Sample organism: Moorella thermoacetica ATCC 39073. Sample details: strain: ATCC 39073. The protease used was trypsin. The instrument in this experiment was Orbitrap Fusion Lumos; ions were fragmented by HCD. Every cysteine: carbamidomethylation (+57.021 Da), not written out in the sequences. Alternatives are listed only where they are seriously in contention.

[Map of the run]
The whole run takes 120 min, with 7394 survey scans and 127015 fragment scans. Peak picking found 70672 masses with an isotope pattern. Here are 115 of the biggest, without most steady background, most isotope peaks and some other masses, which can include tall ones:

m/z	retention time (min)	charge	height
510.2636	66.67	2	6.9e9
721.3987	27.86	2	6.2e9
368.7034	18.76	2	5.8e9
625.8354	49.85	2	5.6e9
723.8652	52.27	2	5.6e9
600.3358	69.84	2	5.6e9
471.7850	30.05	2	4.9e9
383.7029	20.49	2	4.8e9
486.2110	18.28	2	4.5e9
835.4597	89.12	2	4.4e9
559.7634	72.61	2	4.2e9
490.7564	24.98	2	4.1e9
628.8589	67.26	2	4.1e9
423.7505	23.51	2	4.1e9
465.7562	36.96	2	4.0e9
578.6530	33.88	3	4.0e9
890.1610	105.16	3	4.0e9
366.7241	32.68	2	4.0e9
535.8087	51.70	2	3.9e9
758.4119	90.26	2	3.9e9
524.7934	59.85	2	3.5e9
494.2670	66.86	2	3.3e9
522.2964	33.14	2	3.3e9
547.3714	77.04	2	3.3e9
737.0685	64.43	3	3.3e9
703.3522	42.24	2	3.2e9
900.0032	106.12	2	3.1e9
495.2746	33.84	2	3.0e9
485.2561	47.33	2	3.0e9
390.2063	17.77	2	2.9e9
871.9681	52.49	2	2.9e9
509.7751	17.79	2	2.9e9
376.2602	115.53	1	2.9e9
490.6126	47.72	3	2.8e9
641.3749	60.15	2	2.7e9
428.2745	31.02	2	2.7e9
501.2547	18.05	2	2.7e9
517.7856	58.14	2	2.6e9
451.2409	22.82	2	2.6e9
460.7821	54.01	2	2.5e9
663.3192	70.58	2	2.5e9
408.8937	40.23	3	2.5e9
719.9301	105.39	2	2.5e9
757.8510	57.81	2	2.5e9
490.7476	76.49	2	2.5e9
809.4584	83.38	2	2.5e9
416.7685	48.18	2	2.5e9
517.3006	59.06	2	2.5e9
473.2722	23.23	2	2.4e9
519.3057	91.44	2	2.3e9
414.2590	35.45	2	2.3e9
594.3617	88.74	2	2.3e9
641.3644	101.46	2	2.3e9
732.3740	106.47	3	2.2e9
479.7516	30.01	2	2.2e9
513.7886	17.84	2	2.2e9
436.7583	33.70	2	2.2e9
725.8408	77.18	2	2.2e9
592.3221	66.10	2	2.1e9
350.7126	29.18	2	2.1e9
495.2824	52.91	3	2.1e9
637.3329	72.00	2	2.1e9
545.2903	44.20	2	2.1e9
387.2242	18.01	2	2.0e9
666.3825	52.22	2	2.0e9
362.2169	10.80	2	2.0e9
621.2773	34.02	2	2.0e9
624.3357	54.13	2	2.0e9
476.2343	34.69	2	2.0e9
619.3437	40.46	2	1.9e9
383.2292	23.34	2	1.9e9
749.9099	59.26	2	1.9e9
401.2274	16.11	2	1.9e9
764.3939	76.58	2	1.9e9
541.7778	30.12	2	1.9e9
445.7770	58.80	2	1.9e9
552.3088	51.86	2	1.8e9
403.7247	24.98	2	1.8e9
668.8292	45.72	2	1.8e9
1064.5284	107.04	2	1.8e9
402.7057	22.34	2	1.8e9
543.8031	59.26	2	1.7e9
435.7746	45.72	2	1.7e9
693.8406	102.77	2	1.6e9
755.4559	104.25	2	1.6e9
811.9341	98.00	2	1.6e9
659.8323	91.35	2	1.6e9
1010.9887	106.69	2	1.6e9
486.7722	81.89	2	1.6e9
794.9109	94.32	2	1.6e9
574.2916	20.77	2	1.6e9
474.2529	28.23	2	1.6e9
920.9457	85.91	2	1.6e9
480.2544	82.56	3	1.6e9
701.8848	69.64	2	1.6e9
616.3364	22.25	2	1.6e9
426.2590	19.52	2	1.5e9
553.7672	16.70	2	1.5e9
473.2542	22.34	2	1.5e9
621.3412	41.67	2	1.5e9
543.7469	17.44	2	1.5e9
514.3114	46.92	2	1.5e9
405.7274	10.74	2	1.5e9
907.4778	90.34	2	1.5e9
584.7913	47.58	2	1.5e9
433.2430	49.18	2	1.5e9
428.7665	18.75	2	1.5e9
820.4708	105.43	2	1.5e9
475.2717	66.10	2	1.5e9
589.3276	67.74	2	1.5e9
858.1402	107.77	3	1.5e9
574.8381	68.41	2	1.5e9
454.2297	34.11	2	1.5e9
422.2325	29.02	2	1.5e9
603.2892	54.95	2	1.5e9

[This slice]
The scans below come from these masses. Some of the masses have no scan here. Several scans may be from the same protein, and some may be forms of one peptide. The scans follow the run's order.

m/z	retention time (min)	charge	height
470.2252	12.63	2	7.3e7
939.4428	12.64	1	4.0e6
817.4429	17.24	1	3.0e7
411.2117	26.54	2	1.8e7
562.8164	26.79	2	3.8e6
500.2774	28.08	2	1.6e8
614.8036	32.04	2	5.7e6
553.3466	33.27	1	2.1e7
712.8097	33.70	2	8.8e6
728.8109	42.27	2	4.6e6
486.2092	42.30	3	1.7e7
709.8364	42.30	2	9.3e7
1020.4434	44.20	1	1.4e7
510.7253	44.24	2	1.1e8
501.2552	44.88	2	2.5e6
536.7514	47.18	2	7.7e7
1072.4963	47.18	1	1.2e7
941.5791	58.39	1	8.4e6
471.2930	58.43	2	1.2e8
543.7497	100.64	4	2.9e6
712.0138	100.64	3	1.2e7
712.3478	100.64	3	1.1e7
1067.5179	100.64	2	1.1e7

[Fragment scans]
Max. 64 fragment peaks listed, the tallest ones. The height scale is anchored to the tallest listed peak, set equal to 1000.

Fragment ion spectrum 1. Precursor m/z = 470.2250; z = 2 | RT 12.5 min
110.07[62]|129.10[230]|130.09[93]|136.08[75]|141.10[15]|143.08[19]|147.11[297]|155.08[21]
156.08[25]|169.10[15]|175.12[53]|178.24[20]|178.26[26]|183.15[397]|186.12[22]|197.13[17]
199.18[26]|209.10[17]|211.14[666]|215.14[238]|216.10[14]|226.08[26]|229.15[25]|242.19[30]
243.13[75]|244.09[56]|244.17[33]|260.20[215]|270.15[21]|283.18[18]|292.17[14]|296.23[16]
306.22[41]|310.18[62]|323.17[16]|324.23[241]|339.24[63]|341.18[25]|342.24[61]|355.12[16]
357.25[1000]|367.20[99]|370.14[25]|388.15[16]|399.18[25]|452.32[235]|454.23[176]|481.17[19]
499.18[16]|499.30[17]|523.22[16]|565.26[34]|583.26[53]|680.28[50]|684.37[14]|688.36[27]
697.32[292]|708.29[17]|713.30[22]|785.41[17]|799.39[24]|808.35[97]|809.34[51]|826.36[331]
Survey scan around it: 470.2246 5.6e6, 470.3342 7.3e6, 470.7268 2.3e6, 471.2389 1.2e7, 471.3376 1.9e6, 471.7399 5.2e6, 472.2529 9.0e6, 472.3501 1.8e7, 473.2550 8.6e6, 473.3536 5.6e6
Ion assignments: y1 +K at 147.11 | y2 +Y at 310.18 | y3 +G at 367.20 | y4 +S at 454.23 | y6 +NE at 697.32 | y7 +E at 826.36 | b2 +IE at 243.13 | y1-H2O at 129.10 | y1-NH3 at 130.09 | y2-H2O at 292.17 | y5-H2O at 565.26 | y7-H2O at 808.35 | y7-NH3 at 809.34 | a2 at 215.14 | int. NESG at 388.15 | imm(Y) at 136.08
Candidate sequences:
  IENESGYK - confident
From: SLH domain-containing protein (Moth_0320, Q2RLN5)

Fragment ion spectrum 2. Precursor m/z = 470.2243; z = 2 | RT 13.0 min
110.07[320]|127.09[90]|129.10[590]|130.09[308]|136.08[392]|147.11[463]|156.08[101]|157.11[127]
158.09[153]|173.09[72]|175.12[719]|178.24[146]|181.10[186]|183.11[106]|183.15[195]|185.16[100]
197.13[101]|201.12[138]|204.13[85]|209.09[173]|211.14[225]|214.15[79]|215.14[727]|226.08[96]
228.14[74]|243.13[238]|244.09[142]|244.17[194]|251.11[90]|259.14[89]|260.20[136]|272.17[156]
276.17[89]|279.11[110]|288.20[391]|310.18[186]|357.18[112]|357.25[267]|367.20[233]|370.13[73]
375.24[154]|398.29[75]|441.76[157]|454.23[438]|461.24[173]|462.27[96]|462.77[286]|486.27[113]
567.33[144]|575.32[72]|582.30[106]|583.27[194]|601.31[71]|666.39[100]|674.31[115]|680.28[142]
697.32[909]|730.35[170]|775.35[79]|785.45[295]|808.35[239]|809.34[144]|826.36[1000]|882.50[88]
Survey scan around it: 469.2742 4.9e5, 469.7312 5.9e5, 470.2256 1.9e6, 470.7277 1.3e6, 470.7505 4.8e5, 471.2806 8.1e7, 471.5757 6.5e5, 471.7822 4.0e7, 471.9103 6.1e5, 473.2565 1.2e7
Same precursor as scan 1 and at about the same time. Shared peaks include that scan's b2, y1, y2, y3, y4, y6 and y7.
Ion assignments: y1 +K at 147.11 | y2 +Y at 310.18 | y3 +G at 367.20 | y4 +S at 454.23 | y5 +E at 583.27 | y6 +N at 697.32 | y7 +E at 826.36 | b2 +IE at 243.13 | b3 +N at 357.18 | y1-H2O at 129.10 | y1-NH3 at 130.09 | y7-H2O at 808.35 | y7-NH3 at 809.34 | a2 at 215.14 | int. EN-H2O at 226.08 | int. EN at 244.09 | imm(Y) at 136.08
Candidate sequences:
  IENESGYK - confident
From: SLH domain-containing protein (Moth_0320, Q2RLN5)

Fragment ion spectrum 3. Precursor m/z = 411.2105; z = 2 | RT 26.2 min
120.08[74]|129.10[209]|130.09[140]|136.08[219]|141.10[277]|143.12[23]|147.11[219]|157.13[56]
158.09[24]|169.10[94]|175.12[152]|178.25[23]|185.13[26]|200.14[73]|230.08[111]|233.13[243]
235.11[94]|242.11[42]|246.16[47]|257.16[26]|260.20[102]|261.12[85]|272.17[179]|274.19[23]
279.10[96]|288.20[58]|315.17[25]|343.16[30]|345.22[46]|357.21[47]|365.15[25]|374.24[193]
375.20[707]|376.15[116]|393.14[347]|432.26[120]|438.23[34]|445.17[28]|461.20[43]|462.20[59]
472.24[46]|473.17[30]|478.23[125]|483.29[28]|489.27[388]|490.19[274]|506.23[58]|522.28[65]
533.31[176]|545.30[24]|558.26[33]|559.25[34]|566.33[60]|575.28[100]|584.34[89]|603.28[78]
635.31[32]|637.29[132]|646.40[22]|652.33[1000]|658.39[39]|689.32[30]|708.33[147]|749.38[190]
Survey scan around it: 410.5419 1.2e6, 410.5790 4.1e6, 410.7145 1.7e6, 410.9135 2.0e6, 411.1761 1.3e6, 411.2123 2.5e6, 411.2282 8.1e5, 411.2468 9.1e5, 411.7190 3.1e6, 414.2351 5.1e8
Ion assignments: y1 +R at 175.12 | y2 +A at 246.16 | y3 +E at 375.20 | y5 +DF at 637.29 | y6 +A at 708.33 | b2 +IA at 185.13 | y1-NH3 at 158.09 | b5-H2O at 558.26 | a2 at 157.13 | imm(F) at 120.08
Candidate sequences:
  IADFEAR - confident
From: SLH domain-containing protein (Moth_0320, Q2RLN5)

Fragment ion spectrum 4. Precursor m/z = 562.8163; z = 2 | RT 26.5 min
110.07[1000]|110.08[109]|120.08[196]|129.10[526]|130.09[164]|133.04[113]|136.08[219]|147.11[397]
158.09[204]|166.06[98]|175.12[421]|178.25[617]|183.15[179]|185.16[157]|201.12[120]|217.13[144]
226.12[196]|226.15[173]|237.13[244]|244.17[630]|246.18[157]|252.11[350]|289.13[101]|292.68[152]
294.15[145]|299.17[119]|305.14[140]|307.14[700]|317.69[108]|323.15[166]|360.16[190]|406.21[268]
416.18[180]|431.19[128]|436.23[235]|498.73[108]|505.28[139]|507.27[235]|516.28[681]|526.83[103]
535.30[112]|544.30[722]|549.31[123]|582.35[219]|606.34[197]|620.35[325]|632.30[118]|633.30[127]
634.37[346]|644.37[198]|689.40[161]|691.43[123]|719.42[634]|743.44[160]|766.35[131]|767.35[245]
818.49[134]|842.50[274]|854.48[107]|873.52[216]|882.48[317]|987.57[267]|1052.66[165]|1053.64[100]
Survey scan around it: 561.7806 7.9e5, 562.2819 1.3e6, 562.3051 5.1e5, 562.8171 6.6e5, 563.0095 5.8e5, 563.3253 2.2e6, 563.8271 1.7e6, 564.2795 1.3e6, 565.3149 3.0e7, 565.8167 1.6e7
Ion assignments: y1 +K at 147.11 | y2 +C at 307.14 | y3 +V at 406.21 | y4 +V at 505.28 | y6 +AI at 689.40 | y8 +AI at 873.52 | y9 +N at 987.57 | b2 +HN at 252.11 | b3 +A at 323.15 | b4 +I at 436.23 | b5 +A at 507.27 | b6 +I at 620.35 | b7 +V at 719.42 | b8 +V at 818.49 | y1-H2O at 129.10 | y1-NH3 at 130.09 | y2-H2O at 289.13 | b3-H2O at 305.14 | a7 at 691.43 | int. NAI at 299.17 | imm(H) at 110.07 | imm(C(cam)) at 133.04
Candidate sequences:
  HNAIAIVVCK - confident
From: SLH domain-containing protein (Moth_0320, Q2RLN5)
Another precursor seems to contribute: VHGVIQPIVVKPAGSGK (3+, m/z 562.67): b2 at 237.13 | b3 at 294.15 | y6 at 516.28 | b6 at 634.37 | y7 at 644.37 | y8 at 743.44

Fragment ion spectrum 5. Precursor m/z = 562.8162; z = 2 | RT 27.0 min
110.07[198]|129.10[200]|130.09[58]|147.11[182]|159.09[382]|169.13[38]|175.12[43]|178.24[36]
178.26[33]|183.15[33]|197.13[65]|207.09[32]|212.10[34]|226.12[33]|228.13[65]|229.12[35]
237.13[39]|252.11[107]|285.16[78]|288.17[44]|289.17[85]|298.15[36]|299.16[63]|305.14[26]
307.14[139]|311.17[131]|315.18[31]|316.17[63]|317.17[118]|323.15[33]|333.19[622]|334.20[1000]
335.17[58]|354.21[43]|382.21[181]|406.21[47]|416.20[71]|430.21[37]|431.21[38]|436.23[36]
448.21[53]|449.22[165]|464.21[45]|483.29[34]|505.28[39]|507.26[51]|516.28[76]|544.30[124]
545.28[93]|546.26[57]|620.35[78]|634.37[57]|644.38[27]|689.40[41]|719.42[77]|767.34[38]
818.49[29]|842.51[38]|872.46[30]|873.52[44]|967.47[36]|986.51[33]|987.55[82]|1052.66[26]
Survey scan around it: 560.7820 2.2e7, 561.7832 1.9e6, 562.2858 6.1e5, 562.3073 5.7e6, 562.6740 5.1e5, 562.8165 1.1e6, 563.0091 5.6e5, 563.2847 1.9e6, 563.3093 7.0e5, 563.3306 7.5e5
The same precursor as scan 4. The peaks in common include scan 4's b8, y1, y2, y3, y4, y6, y8 and y9.
Ion assignments: y1 +K at 147.11 | y2 +C at 307.14 | y3 +V at 406.21 | y4 +V at 505.28 | y6 +AI at 689.40 | y8 +AI at 873.52 | y9 +N at 987.55 | b2 +HN at 252.11 | b3 +A at 323.15 | b4 +I at 436.23 | b5 +A at 507.26 | b6 +I at 620.35 | b7 +V at 719.42 | b8 +V at 818.49 | y1-H2O at 129.10 | y1-NH3 at 130.09 | b3-H2O at 305.14 | imm(H) at 110.07
Candidate sequences:
  HNAIAIVVCK - confident
From: SLH domain-containing protein (Moth_0320, Q2RLN5)
Another precursor seems to contribute: VHGVIQPIVVKPAGSGK (3+, m/z 562.67): b2 at 237.13 | y6 at 516.28 | b6 at 634.37 | y7 at 644.38 | y9 at 842.51

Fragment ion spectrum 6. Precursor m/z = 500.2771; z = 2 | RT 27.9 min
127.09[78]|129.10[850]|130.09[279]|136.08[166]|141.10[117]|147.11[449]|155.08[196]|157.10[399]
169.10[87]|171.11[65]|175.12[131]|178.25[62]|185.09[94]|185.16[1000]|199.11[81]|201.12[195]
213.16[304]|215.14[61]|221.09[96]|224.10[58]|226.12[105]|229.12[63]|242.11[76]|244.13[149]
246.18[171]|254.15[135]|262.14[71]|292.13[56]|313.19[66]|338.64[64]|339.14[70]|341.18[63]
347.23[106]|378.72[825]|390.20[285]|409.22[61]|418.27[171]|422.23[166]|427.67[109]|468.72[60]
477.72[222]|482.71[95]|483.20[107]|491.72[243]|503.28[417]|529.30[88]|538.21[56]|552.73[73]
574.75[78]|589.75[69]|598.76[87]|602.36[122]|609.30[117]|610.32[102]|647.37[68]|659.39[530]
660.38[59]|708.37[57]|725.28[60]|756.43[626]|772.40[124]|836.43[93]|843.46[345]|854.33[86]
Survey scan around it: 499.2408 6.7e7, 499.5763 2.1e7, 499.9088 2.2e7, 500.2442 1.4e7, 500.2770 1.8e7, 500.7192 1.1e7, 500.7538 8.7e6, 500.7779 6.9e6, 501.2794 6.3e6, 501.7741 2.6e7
Ion assignments: y1 +K at 147.11 | y2 +D at 262.14 | y4 +GA at 390.20 | y5 +L at 503.28 | y8 +PGV at 756.43 | y8^2+ at 378.72 | y9 +S at 843.46 | y9^2+ at 422.23 | b2 +GV at 157.10 | b3 +S at 244.13 | b4 +P at 341.18 | y1-NH3 at 130.09 | b3-H2O at 226.12 | a2 at 129.10 | a4 at 313.19 | int. PG-CO at 127.09 | int. PG at 155.08 | int. LG at 171.11 | int. SP at 185.09 | int. VL-CO at 185.16 | int. VL at 213.16 | int. SPG-H2O at 224.10 | int. SPG at 242.11 | int. PGV at 254.15
Candidate sequences:
  GVSPGVLGADK - confident
From: SLH domain-containing protein (Moth_0320, Q2RLN5)

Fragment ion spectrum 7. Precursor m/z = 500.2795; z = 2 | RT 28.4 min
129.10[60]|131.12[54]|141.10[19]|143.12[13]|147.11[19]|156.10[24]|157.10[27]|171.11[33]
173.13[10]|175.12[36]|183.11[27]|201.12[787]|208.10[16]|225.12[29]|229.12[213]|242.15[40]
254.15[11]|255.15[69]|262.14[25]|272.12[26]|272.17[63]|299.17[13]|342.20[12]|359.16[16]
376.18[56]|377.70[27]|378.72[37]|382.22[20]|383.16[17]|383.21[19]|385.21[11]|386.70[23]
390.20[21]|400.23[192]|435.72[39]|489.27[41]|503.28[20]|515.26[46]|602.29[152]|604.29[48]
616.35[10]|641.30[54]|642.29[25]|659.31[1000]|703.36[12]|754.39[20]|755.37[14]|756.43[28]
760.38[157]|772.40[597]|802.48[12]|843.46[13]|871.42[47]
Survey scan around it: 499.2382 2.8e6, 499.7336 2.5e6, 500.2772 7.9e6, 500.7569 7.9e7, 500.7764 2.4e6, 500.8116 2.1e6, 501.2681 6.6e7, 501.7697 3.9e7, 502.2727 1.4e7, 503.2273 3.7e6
Same precursor as scan 6 and at about the same time. The peaks in common include scan 6's b2, y1, y2, y4, y5, y8, y8^2+ and y9.
Ion assignments: y1 +K at 147.11 | y2 +D at 262.14 | y4 +GA at 390.20 | y5 +L at 503.28 | y8 +PGV at 756.43 | y8^2+ at 378.72 | y9 +S at 843.46 | b2 +GV at 157.10 | a2 at 129.10
Candidate sequences:
  GVSPGVLGADK - fairly confident
From: SLH domain-containing protein (Moth_0320, Q2RLN5)
Another precursor seems to contribute: DIIGSDQPR (2+, m/z 500.76): y1 at 175.12 | b2 at 229.12 | y2 at 272.17 | b3 at 342.20 | y3 at 400.23 | y4 at 515.26 | y5 at 602.29 | y6 at 659.31 | y7 at 772.40

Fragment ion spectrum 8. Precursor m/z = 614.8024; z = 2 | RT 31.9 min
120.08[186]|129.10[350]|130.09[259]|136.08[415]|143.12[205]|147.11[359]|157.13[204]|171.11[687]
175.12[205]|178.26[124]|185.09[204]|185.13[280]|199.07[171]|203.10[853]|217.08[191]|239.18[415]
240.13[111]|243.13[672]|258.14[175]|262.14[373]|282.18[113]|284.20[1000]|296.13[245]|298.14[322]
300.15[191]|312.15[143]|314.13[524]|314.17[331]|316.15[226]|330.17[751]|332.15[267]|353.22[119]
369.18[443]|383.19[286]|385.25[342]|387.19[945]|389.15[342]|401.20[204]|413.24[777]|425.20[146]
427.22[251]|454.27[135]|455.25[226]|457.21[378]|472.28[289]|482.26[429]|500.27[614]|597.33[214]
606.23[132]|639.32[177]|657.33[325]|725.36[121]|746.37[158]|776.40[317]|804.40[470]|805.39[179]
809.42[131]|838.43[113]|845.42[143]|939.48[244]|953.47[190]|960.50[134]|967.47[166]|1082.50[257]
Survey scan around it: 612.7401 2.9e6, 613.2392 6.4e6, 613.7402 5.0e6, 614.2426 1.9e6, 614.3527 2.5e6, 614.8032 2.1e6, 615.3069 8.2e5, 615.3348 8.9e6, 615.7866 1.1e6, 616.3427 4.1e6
Ion assignments: y1 +K at 147.11 | y2 +D at 262.14 | y3 +Y at 425.20 | b4 at 457.21 | b6 +LS at 657.33 | b7 +F at 804.40 | b8 +Y at 967.47 | b9 +D at 1082.50 | y1-H2O at 129.10 | y1-NH3 at 130.09 | b6-H2O at 639.32 | a7 at 776.40 | a8 at 939.48 | imm(F) at 120.08 | imm(Y) at 136.08
Candidate sequences:
  RNADLSFYDK - confident
From: SLH domain-containing protein (Moth_0320, Q2RLN5)

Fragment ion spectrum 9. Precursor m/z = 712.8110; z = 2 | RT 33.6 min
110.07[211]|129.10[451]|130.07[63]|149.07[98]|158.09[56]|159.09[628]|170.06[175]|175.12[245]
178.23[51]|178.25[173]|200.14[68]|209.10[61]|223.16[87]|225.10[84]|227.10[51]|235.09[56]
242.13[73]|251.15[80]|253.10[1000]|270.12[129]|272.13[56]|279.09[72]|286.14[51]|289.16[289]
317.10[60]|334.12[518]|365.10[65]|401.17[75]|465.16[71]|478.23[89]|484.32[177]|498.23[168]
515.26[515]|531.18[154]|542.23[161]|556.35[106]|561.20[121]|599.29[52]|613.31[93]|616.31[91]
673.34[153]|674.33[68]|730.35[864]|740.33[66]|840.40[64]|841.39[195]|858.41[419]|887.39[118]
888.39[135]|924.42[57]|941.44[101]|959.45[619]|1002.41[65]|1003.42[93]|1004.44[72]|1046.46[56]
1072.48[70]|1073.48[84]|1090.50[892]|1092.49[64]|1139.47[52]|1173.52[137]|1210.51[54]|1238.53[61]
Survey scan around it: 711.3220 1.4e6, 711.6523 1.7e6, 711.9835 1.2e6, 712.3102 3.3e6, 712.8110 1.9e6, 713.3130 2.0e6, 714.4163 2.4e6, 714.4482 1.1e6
Ion assignments: y1 +R at 175.12 | y2 +N at 289.16 | y4 +PE at 515.26 | y5 +T at 616.31 | y7 +GG at 730.35 | y8 +Q at 858.41 | y9 +T at 959.45 | y10 +M at 1090.50 | b2 +WM(ox) at 334.12 | b3 +M at 465.16 | y1-NH3 at 158.09 | y2-NH3 at 272.13 | y4-NH3 at 498.23 | y8-H2O at 840.40 | y8-NH3 at 841.39 | y9-H2O at 941.44 | y10-H2O at 1072.48 | b2-CH4SO at 270.12 | b3-CH4SO at 401.17 | int. PE at 227.10 | int. M(ox)M at 279.09 | imm(W) at 159.09 | y10-H2O isotope at 1073.48
Candidate sequences:
  WM(ox)MTQGGTPENR as its M+1 isotope - confident
From: SLH domain-containing protein (Moth_0320, Q2RLN5)

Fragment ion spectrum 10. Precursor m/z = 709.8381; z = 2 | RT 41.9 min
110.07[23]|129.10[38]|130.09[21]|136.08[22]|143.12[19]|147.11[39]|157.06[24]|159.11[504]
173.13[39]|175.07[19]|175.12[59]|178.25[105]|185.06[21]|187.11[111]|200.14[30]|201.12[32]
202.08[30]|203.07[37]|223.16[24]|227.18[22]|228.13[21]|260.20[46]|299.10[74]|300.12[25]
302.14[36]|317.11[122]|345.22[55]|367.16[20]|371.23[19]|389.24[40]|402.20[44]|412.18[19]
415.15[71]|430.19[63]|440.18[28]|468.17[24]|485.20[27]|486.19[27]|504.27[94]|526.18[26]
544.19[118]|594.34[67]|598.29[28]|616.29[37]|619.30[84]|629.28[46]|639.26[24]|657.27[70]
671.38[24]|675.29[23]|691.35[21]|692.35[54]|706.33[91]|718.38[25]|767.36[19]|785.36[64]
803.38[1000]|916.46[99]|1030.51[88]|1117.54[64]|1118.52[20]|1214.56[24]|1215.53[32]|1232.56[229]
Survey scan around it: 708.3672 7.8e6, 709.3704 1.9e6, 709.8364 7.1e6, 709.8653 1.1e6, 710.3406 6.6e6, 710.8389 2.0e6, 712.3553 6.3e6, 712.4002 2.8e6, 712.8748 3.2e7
Ion assignments: y1 +K at 147.11 | y2 +L at 260.20 | y3 +E at 389.24 | y4 +D at 504.27 | y5 +D at 619.30 | y6 +S at 706.33 | y7 +P at 803.38 | y7^2+ at 402.20 | y8 +L at 916.46 | y9 +N at 1030.51 | y10 +S at 1117.54 | y11 +D at 1232.56 | b2 +SV at 187.11 | b3 +D at 302.14 | b6 +SNL at 616.29 | y1-H2O at 129.10 | y1-NH3 at 130.09 | y3-H2O at 371.23 | y7-H2O at 785.36 | y11-H2O at 1214.56 | y11-NH3 at 1215.53 | b5-H2O at 485.20 | b5-NH3 at 486.19 | b6-H2O at 598.29 | a2 at 159.11 | int. DS-CO at 175.07 | int. DS-H2O at 185.06 | int. NL-CO at 200.14 | int. SN at 202.08 | int. DS at 203.07 | int. NL at 228.13 | int. DSN-H2O at 299.10 | int. PSD at 300.12 | int. DSN at 317.11 | int. PSDD at 415.15 | int. DSNL at 430.19 | int. PSDDE at 544.19 | int. PSDDEL at 657.27
Candidate sequences:
  SVDSNLPSDDELK - confident
From: SLH domain-containing protein (Moth_0320, Q2RLN5)

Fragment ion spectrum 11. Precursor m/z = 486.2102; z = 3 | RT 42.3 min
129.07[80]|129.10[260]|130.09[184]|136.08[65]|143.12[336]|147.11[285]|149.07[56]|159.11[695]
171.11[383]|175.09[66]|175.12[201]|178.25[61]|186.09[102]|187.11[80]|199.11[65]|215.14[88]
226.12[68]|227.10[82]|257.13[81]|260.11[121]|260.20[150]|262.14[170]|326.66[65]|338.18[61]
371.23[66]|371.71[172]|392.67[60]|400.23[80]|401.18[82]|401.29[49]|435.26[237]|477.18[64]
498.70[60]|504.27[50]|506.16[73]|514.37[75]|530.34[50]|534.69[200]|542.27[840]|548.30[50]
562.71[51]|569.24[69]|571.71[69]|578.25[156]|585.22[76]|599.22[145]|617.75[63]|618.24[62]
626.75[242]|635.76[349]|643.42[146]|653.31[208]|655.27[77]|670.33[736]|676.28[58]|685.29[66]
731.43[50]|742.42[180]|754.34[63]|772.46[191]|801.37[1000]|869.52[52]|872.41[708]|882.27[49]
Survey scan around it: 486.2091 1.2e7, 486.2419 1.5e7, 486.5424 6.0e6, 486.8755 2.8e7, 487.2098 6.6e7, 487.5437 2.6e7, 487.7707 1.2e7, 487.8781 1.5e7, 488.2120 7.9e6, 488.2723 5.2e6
Relative to scan 10, this peptide measures about 37.95 Da heavier. The peaks in common include that scan's b2, y1, y2 and y4.
Ion assignments: y1 +K at 147.11 | y2 +L at 260.20 | y4 +DE at 504.27 | y10^2+ at 578.25 | y11^2+ +D at 635.76 | y12^2+ +V at 685.29 | b2 +SV at 187.11 | y1-H2O at 129.10 | y1-NH3 at 130.09 | y10-H2O^2+ at 569.24 | y11-H2O^2+ at 626.75 | y12-H2O^2+ at 676.28 | a2 at 159.11
Candidate sequences:
  SVDSNLPSDDELK plus a calcium ion in place of two protons (+37.947 Da), site not determined - fairly confident
From: SLH domain-containing protein (Moth_0320, Q2RLN5)

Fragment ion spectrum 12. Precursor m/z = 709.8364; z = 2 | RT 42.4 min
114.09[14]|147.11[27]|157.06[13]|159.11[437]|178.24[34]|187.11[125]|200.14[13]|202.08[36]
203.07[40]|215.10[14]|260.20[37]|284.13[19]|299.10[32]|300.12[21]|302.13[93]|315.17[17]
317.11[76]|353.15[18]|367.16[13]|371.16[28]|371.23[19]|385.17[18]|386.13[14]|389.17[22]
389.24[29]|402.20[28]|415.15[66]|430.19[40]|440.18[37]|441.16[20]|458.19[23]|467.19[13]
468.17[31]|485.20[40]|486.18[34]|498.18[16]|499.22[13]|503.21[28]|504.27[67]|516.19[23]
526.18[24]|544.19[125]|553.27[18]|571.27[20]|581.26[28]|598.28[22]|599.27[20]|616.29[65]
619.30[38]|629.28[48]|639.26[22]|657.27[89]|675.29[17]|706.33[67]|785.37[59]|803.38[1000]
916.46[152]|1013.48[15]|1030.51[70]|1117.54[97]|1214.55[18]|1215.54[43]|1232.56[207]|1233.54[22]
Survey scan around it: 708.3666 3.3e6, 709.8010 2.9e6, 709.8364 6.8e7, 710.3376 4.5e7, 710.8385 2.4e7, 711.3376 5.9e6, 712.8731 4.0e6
The same precursor as scan 10 and at about the same time. Recurring here: scan 10's y5, y6, y7, y7^2+, y8, y9, y10 and y11.
Ion assignments: y1 +K at 147.11 | y2 +L at 260.20 | y3 +E at 389.24 | y4 +D at 504.27 | y5 +D at 619.30 | y6 +S at 706.33 | y7 +P at 803.38 | y7^2+ at 402.20 | y8 +L at 916.46 | y9 +N at 1030.51 | y10 +S at 1117.54 | y11 +D at 1232.56 | b2 +SV at 187.11 | b3 +D at 302.13 | b4 +S at 389.17 | b5 +N at 503.21 | b6 +L at 616.29 | y3-H2O at 371.23 | y7-H2O at 785.37 | y9-NH3 at 1013.48 | y11-H2O at 1214.55 | y11-NH3 at 1215.54 | b3-H2O at 284.13 | b4-H2O at 371.16 | b5-H2O at 485.20 | b5-NH3 at 486.18 | b6-H2O at 598.28 | b6-NH3 at 599.27 | a2 at 159.11 | int. SN at 202.08 | int. DS at 203.07 | int. VD at 215.10 | int. DSN-H2O at 299.10 | int. PSD at 300.12 | int. SNL at 315.17 | int. DSN at 317.11 | int. PSDD at 415.15 | int. DSNL at 430.19 | int. PSDDE at 544.19 | int. PSDDEL at 657.27
Candidate sequences:
  SVDSNLPSDDELK - confident
From: SLH domain-containing protein (Moth_0320, Q2RLN5)

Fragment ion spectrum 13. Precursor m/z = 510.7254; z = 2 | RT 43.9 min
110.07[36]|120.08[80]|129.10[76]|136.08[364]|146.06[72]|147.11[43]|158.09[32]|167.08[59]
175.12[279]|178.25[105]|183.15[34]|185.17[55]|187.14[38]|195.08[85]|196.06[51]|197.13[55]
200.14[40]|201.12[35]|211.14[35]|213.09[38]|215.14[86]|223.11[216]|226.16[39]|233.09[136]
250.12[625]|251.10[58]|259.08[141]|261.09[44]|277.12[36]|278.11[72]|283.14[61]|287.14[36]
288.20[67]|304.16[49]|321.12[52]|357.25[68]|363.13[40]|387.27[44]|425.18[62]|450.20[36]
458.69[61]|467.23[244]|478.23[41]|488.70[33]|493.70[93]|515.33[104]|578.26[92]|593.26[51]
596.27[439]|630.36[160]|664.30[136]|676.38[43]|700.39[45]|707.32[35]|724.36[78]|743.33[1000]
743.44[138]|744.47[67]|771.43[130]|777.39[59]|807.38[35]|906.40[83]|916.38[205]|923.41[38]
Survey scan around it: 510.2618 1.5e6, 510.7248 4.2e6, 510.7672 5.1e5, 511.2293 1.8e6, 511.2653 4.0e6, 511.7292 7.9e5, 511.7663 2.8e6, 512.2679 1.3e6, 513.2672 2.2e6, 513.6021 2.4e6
Ion assignments: y1 +R at 175.12 | y2 +E at 304.16 | y3 +Y at 467.23 | y4 +E at 596.27 | y6 +YF at 906.40 | b2 +NY at 278.11 | b3 +F at 425.18 | y1-NH3 at 158.09 | y2-NH3 at 287.14 | y3-NH3 at 450.20 | y4-H2O at 578.26 | b2-NH3 at 261.09 | a2 at 250.12 | int. FE at 277.12 | imm(F) at 120.08 | imm(Y) at 136.08
Candidate sequences:
  NYFEYER - confident
From: SLH domain-containing protein (Moth_0320, Q2RLN5)

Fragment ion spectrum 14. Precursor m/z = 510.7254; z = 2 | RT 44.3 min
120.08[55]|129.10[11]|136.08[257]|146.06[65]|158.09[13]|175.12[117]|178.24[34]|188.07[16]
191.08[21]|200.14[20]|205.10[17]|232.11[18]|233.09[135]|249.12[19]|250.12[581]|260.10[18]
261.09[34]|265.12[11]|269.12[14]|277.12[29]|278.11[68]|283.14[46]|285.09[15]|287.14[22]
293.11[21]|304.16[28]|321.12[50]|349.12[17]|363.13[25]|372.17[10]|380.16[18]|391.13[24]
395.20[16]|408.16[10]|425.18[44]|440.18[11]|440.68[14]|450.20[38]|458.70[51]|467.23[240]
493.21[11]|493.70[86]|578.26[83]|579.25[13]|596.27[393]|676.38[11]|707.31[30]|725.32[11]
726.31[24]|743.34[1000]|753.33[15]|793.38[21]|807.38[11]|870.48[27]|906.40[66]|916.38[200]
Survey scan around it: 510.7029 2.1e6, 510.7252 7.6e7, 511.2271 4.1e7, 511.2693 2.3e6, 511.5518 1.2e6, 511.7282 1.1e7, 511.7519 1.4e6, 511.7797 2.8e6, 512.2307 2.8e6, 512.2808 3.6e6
The same precursor as scan 13 and at about the same time. Shared peaks include scan 13's b2, b3, y1, y2, y3, y4 and y6.
Ion assignments: y1 +R at 175.12 | y2 +E at 304.16 | y3 +Y at 467.23 | y4 +E at 596.27 | y5 +F at 743.34 | y5^2+ at 372.17 | y6 +Y at 906.40 | b2 +NY at 278.11 | b3 +F at 425.18 | y1-NH3 at 158.09 | y2-NH3 at 287.14 | y3-NH3 at 450.20 | y4-H2O at 578.26 | y4-NH3 at 579.25 | y5-H2O at 725.32 | y5-NH3 at 726.31 | b2-H2O at 260.10 | b2-NH3 at 261.09 | b3-NH3 at 408.16 | a2 at 250.12 | int. FE-CO at 249.12 | int. EY-CO at 265.12 | int. FE at 277.12 | int. EY at 293.11 | int. YFE at 440.18 | imm(F) at 120.08 | imm(Y) at 136.08
Candidate sequences:
  NYFEYER - confident
From: SLH domain-containing protein (Moth_0320, Q2RLN5)

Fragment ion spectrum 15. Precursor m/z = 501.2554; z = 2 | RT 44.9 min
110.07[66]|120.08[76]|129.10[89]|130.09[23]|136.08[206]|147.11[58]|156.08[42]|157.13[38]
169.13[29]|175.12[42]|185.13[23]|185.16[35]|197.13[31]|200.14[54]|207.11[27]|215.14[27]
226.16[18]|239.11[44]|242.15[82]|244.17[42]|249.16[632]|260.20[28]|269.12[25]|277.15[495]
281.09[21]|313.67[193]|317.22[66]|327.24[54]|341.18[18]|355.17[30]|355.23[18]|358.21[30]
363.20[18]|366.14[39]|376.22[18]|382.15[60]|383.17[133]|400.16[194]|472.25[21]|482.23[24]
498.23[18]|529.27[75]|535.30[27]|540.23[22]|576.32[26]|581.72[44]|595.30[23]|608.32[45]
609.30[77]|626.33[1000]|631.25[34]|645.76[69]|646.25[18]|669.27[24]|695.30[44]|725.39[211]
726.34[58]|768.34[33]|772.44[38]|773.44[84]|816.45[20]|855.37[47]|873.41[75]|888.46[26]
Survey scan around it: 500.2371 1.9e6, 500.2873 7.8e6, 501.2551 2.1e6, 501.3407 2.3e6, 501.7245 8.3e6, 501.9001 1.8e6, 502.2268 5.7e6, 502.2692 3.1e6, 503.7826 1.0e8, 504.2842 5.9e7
Ion assignments: y1 +R at 175.12 | y4 +YAW at 595.30 | y5 +M at 726.34 | y6 +F at 873.41 | imm(F) at 120.08 | imm(Y) at 136.08
Candidate sequences:
  KFMYAWR - fairly confident
From: SLH domain-containing protein (Moth_0320, Q2RLN5)

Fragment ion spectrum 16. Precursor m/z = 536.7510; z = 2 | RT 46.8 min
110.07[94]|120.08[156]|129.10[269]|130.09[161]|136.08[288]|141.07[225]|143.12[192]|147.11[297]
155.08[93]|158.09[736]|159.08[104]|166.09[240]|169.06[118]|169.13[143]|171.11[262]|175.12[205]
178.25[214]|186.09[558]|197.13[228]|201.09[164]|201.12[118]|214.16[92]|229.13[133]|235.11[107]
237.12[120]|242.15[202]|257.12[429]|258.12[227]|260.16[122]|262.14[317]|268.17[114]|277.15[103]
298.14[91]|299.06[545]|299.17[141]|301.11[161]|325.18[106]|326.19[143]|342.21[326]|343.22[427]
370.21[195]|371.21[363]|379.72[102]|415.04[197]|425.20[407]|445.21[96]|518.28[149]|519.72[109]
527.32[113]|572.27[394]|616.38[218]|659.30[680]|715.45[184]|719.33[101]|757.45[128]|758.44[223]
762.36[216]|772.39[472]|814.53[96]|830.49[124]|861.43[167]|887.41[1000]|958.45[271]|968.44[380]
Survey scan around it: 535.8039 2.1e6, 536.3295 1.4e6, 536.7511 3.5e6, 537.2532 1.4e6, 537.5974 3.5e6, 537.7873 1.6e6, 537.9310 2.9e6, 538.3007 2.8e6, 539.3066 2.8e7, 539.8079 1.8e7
Compared with scan 8, the neutral mass is about 156.10 Da lighter. Recurring here: scan 8's y1, y2 and y3. Moved by the same mass: scan 8's b4 to 301.11 (b3 here).
Ion assignments: y1 +K at 147.11 | y2 +D at 262.14 | y3 +Y at 425.20 | y4 +F at 572.27 | y5 +S at 659.30 | y6 +L at 772.39 | y7 +D at 887.41 | y8 +A at 958.45 | b2 +NA at 186.09 | b3 +D at 301.11 | y1-H2O at 129.10 | y1-NH3 at 130.09 | b2-NH3 at 169.06 | a2 at 158.09 | imm(F) at 120.08 | imm(Y) at 136.08
Candidate sequences:
  NADLSFYDK - confident
From: SLH domain-containing protein (Moth_0320, Q2RLN5)

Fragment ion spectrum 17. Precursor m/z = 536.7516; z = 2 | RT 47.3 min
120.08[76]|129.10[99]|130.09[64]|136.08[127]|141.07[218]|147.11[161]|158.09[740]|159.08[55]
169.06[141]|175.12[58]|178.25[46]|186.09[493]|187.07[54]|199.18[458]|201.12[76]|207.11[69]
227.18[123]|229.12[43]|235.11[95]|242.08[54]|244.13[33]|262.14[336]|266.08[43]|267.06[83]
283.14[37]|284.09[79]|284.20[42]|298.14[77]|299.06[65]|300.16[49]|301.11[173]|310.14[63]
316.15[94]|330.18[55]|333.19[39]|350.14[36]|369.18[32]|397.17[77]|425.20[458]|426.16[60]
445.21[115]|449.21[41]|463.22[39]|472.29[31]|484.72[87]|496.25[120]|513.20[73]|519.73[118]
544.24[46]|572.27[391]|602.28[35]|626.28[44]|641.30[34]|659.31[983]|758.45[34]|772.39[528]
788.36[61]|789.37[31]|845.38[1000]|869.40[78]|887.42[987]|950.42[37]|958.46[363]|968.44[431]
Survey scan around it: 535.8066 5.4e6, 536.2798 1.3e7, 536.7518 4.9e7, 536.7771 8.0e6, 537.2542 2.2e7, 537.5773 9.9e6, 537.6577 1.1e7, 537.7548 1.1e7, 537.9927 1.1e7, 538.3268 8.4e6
Same precursor as scan 16 and at about the same time. Recurring here: that scan's y1, y2, y3, y4, y5, y6, y7 and y8.
Ion assignments: y1 +K at 147.11 | y2 +D at 262.14 | y3 +Y at 425.20 | y4 +F at 572.27 | y5 +S at 659.31 | y6 +L at 772.39 | y7 +D at 887.42 | y8 +A at 958.46 | b2 +NA at 186.09 | b3 +D at 301.11 | y1-H2O at 129.10 | y1-NH3 at 130.09 | y2-H2O at 244.13 | y5-H2O at 641.30 | y7-H2O at 869.40 | b2-NH3 at 169.06 | b3-NH3 at 284.09 | b4-NH3 at 397.17 | a2 at 158.09 | int. AD-CO at 159.08 | int. AD at 187.07 | int. LS at 201.12 | int. SF-CO at 207.11 | int. DL at 229.12 | int. SF at 235.11 | int. DLS-H2O at 298.14 | int. ADL at 300.16 | int. DLS at 316.15 | int. DLSF at 463.22 | int. SFYD at 513.20 | imm(F) at 120.08 | imm(Y) at 136.08
Candidate sequences:
  NADLSFYDK - confident
From: SLH domain-containing protein (Moth_0320, Q2RLN5)
Another precursor seems to contribute: LLGEYYTGR (2+, m/z 536.28): y1 at 175.12 | b2 at 227.18 | b3 at 284.20 | y3 at 333.19 | y4 at 496.25 | y6 at 788.36 | y7 at 845.38

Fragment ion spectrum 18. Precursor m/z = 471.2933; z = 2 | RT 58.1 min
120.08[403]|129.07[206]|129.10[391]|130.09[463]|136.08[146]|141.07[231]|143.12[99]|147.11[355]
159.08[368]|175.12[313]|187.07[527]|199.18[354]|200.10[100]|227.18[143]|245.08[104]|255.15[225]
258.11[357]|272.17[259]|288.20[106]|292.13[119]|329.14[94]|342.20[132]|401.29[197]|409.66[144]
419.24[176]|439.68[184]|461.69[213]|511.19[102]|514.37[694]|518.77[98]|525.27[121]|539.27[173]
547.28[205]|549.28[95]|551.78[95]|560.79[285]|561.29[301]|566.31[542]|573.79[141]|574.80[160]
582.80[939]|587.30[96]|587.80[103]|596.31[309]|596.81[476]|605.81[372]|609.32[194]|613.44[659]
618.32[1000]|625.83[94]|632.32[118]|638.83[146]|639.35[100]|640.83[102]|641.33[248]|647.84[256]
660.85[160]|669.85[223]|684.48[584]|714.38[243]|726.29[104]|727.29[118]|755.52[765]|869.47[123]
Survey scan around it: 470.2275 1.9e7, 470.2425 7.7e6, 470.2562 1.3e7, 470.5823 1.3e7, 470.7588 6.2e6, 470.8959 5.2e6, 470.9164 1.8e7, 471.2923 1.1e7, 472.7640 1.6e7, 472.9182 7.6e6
Ion assignments: y1 +R at 175.12 | y2 +L at 288.20 | y3 +L at 401.29 | y4 +L at 514.37 | y5 +V at 613.44 | y6 +A at 684.48 | y7 +A at 755.52 | b2 +GE at 187.07 | b3 +A at 258.11 | b4 +A at 329.14 | a2 at 159.08
Candidate sequences:
  GEAAVLLLR - confident
From: SLH domain-containing protein (Moth_0320, Q2RLN5)

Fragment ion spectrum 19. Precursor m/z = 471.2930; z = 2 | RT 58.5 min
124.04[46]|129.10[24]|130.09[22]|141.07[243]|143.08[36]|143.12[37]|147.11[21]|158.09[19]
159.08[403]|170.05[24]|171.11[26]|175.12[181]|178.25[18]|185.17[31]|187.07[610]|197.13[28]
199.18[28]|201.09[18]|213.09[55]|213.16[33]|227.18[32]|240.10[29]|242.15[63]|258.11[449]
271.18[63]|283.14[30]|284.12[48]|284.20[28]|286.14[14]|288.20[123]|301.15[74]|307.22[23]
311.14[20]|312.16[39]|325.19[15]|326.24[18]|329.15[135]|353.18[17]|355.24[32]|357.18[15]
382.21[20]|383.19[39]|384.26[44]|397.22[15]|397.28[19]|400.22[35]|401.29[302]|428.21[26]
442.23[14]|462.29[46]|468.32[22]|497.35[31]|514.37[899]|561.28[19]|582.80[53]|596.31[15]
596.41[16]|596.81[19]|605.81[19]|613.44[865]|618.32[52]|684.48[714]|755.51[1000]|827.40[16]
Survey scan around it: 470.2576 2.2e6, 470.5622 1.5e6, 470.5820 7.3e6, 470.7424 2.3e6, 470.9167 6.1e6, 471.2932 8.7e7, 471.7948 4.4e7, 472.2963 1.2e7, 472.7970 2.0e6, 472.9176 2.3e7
Same precursor as scan 18 and at about the same time. The peaks in common include that scan's b4, y1, y2, y3, y4, y5, y6 and y7.
Ion assignments: y1 +R at 175.12 | y2 +L at 288.20 | y3 +L at 401.29 | y4 +L at 514.37 | y5 +V at 613.44 | y5^2+ at 307.22 | y6 +A at 684.48 | y7 +A at 755.51 | b2 +GE at 187.07 | b3 +A at 258.11 | b4 +A at 329.15 | b5 +V at 428.21 | y1-NH3 at 158.09 | y2-NH3 at 271.18 | y3-NH3 at 384.26 | y4-NH3 at 497.35 | y5-NH3 at 596.41 | b3-H2O at 240.10 | b4-H2O at 311.14 | a2 at 159.08 | a4 at 301.15 | a5 at 400.22 | p-H2O^2+ at 462.29 | int. AA at 143.08 | int. AV-CO at 143.12 | int. AV at 171.11 | int. VL-CO at 185.17 | int. LL-CO at 199.18 | int. EA at 201.09 | int. VL at 213.16 | int. LL at 227.18 | int. AAV at 242.15 | int. AVL at 284.20 | int. VLL at 326.24 | int. AAVL at 355.24 | int. AVLL at 397.28
Candidate sequences:
  GEAAVLLLR - confident
From: SLH domain-containing protein (Moth_0320, Q2RLN5)

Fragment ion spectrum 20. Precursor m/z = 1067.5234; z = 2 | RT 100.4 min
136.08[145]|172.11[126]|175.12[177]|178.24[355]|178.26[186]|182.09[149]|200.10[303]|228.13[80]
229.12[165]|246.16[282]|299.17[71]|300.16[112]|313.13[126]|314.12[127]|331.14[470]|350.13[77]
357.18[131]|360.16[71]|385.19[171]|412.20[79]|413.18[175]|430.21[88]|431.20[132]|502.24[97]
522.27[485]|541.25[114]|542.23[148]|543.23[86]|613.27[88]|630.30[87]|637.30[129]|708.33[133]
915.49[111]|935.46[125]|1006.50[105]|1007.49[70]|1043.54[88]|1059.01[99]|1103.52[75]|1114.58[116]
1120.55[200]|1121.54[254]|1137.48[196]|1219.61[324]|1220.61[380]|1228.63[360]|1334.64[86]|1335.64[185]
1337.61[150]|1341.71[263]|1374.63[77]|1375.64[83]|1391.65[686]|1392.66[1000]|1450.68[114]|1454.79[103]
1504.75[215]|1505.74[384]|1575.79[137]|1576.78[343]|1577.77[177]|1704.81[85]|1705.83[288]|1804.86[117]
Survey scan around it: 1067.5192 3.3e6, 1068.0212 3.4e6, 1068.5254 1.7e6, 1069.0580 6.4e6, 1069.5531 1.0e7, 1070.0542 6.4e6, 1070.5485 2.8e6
Against scan 3, this peptide measures about 1312.63 Da heavier. Shared peaks include scan 3's y1, y2, y5 and y6.
Ion assignments: y1 +R at 175.12 | y2 +A at 246.16 | y4 +FE at 522.27 | y5 +D at 637.30 | y6 +A at 708.33 | y8 +NI at 935.46 | y9 +A at 1006.50 | y10 +N at 1120.55 | y11 +V at 1219.61 | y12 +D at 1334.64 | y13 +G at 1391.65 | y14 +I at 1504.75 | y15 +A at 1575.79 | y16 +E at 1704.81 | b2 +QA at 200.10 | b3 +M at 331.14 | b4 +V at 430.21 | b6 +EA at 630.30 | y10-NH3 at 1103.52 | y13-NH3 at 1374.63 | b2-H2O at 182.09 | b3-H2O at 313.13 | b3-NH3 at 314.12 | b4-H2O at 412.20 | b4-NH3 at 413.18 | b5-H2O at 541.25 | b5-NH3 at 542.23 | b6-NH3 at 613.27 | a2 at 172.11 | p-NH3^2+ at 1059.01 | int. NI at 228.13 | int. VE at 229.12 | int. ANI at 299.17 | int. VEA at 300.16 | int. AIGD at 357.18 | int. MVE at 360.16 | int. AMVE at 431.20 | y11 isotope at 1220.61 | y13-NH3 isotope at 1375.64 | y13 isotope at 1392.66
Candidate sequences:
  QAMVEAIGDVNANIADFEAR - fairly confident
From: SLH domain-containing protein (Moth_0320, Q2RLN5)

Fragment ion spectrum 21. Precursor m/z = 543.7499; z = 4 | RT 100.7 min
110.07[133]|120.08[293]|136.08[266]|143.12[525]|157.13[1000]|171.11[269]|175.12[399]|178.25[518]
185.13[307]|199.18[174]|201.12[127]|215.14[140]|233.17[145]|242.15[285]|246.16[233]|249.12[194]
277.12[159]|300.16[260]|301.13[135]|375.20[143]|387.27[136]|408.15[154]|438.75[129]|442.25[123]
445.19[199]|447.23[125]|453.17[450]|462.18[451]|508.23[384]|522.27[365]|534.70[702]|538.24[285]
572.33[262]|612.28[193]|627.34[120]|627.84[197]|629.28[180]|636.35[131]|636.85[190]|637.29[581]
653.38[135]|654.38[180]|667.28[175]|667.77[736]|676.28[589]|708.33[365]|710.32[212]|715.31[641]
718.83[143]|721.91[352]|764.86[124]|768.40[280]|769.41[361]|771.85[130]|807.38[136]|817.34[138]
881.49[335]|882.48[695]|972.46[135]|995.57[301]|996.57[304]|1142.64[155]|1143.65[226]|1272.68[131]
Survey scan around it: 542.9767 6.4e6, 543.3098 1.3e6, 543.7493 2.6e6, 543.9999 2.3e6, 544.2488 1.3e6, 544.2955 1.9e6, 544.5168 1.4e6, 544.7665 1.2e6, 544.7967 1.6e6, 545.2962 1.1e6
Ion assignments: y1 +R at 175.12 | y2 +A at 246.16 | y3 +E at 375.20 | y4 +F at 522.27 | y5 +D at 637.29 | y6 +A at 708.33 | y13^2+ at 715.31 | y14^2+ +I at 771.85 | y15^2+ +A at 807.38 | b6-H2O at 612.28 | imm(F) at 120.08
Candidate sequences:
  QAMVEAIGDVNANIADFEAR with a potassium ion in place of a proton (+37.956 Da) (unlocalised) - tentative
From: SLH domain-containing protein (Moth_0320, Q2RLN5), if the peptide is right

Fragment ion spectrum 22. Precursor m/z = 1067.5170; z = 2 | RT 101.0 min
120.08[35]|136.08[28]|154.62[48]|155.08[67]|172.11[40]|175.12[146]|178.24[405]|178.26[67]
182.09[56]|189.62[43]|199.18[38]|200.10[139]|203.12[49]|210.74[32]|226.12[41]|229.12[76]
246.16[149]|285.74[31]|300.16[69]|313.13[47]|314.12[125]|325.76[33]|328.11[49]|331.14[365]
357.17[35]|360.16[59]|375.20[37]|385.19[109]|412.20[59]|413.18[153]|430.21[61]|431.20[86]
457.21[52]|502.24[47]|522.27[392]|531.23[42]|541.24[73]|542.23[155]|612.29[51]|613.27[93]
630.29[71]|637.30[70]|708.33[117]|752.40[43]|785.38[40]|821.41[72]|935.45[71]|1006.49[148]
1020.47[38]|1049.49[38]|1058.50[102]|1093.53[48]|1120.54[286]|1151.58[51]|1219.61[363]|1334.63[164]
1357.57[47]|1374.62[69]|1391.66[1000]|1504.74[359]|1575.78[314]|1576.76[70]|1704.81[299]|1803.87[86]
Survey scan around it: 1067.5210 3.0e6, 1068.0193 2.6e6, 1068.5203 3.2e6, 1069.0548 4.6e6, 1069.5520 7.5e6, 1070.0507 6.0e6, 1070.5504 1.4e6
Same precursor as scan 20. The peaks in common include scan 20's y9, y10, y11, y12, y13, y14, y15 and y16.
Ion assignments: y1 +R at 175.12 | y2 +A at 246.16 | y3 +E at 375.20 | y4 +F at 522.27 | y5 +D at 637.30 | y6 +A at 708.33 | y7 +I at 821.41 | y8 +N at 935.45 | y9 +A at 1006.49 | y10 +N at 1120.54 | y11 +V at 1219.61 | y12 +D at 1334.63 | y13 +G at 1391.66 | y14 +I at 1504.74 | y15 +A at 1575.78 | y16 +E at 1704.81 | y17 +V at 1803.87 | b2 +QA at 200.10 | b3 +M at 331.14 | b4 +V at 430.21 | b6 +EA at 630.29 | y13-NH3 at 1374.62 | b2-H2O at 182.09 | b3-H2O at 313.13 | b3-NH3 at 314.12 | b4-H2O at 412.20 | b4-NH3 at 413.18 | b5-H2O at 541.24 | b5-NH3 at 542.23 | b6-H2O at 612.29 | b6-NH3 at 613.27 | a2 at 172.11 | p-H2O^2+ at 1058.50 | int. VE at 229.12 | int. VEA at 300.16 | int. MVE at 360.16 | int. AMVE at 431.20 | imm(F) at 120.08
Candidate sequences:
  QAMVEAIGDVNANIADFEAR - confident
From: SLH domain-containing protein (Moth_0320, Q2RLN5)

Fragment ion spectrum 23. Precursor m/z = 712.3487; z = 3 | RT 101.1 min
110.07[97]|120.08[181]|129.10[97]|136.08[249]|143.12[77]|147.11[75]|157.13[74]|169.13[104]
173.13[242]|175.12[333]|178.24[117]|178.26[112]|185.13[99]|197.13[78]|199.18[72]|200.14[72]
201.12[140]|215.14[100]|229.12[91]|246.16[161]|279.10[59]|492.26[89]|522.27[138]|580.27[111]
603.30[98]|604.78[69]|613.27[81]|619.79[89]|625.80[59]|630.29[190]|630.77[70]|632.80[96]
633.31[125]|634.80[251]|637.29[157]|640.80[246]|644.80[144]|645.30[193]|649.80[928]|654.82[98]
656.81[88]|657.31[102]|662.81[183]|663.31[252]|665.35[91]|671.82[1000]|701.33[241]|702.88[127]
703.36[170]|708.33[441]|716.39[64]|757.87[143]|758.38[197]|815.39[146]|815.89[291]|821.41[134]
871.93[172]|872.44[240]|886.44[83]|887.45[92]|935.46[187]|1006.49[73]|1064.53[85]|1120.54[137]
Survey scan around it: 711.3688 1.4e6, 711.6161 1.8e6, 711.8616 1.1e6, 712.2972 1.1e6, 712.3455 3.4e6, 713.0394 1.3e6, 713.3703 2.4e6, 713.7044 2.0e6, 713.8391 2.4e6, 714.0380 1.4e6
Ion assignments: y1 +R at 175.12 | y2 +A at 246.16 | y4 +FE at 522.27 | y5 +D at 637.29 | y6 +A at 708.33 | y7 +I at 821.41 | y8 +N at 935.46 | y9 +A at 1006.49 | y10 +N at 1120.54 | b6 at 630.29 | b6-NH3 at 613.27 | imm(F) at 120.08
Candidate sequences:
  QAMVEAIGDVNANIADFEAR as its M+1 isotope - confident
From: SLH domain-containing protein (Moth_0320, Q2RLN5)

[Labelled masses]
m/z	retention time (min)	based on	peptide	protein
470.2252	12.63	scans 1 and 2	IENESGYK	SLH domain-containing protein (Q2RLN5)
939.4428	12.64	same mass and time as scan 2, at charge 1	IENESGYK	SLH domain-containing protein (Q2RLN5)
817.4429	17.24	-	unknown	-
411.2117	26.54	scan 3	IADFEAR	SLH domain-containing protein (Q2RLN5)
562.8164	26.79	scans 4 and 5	HNAIAIVVCK	SLH domain-containing protein (Q2RLN5)
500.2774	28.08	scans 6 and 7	GVSPGVLGADK	SLH domain-containing protein (Q2RLN5)
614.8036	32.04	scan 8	RNADLSFYDK	SLH domain-containing protein (Q2RLN5)
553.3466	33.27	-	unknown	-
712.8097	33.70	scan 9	WM(ox)MTQGGTPENR as its M+1 isotope	SLH domain-containing protein (Q2RLN5)
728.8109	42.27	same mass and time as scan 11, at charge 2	SVDSNLPSDDELK plus a calcium ion in place of two protons (+37.947 Da), site not determined	SLH domain-containing protein (Q2RLN5)
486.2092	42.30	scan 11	SVDSNLPSDDELK and a calcium ion in place of two protons (+37.947 Da), position not fixed by the fragments	SLH domain-containing protein (Q2RLN5)
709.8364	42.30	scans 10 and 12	SVDSNLPSDDELK	SLH domain-containing protein (Q2RLN5)
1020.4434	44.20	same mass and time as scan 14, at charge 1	NYFEYER	SLH domain-containing protein (Q2RLN5)
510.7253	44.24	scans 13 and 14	NYFEYER	SLH domain-containing protein (Q2RLN5)
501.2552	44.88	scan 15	KFMYAWR	SLH domain-containing protein (Q2RLN5)
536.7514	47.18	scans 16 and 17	NADLSFYDK	SLH domain-containing protein (Q2RLN5)
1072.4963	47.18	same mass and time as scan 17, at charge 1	NADLSFYDK	SLH domain-containing protein (Q2RLN5)
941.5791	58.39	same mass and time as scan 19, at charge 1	GEAAVLLLR	SLH domain-containing protein (Q2RLN5)
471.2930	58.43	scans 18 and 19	GEAAVLLLR	SLH domain-containing protein (Q2RLN5)
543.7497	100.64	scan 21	QAMVEAIGDVNANIADFEAR with a potassium ion in place of a proton (+37.956 Da) (unlocalised) (only a guess)	SLH domain-containing protein (Q2RLN5), if the peptide is right
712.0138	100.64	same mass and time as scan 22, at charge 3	QAMVEAIGDVNANIADFEAR	SLH domain-containing protein (Q2RLN5)
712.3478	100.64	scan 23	QAMVEAIGDVNANIADFEAR as its M+1 isotope	SLH domain-containing protein (Q2RLN5)
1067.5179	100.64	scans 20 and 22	QAMVEAIGDVNANIADFEAR	SLH domain-containing protein (Q2RLN5)

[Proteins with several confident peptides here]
- Scans 1, 2, 3, 4, 5, 6, 7, 8, 9, 10, 11, 12, 13, 14, 15, 16, 17, 18, 19, 20, 22 and 23: 12 peptides of SLH domain-containing protein (Moth_0320, Q2RLN5). These scans cover residues 165-175, 180-188, 192-234, 243-256, 276-293 and 307-318 of its 330 residues. Scan 21 may belong here too.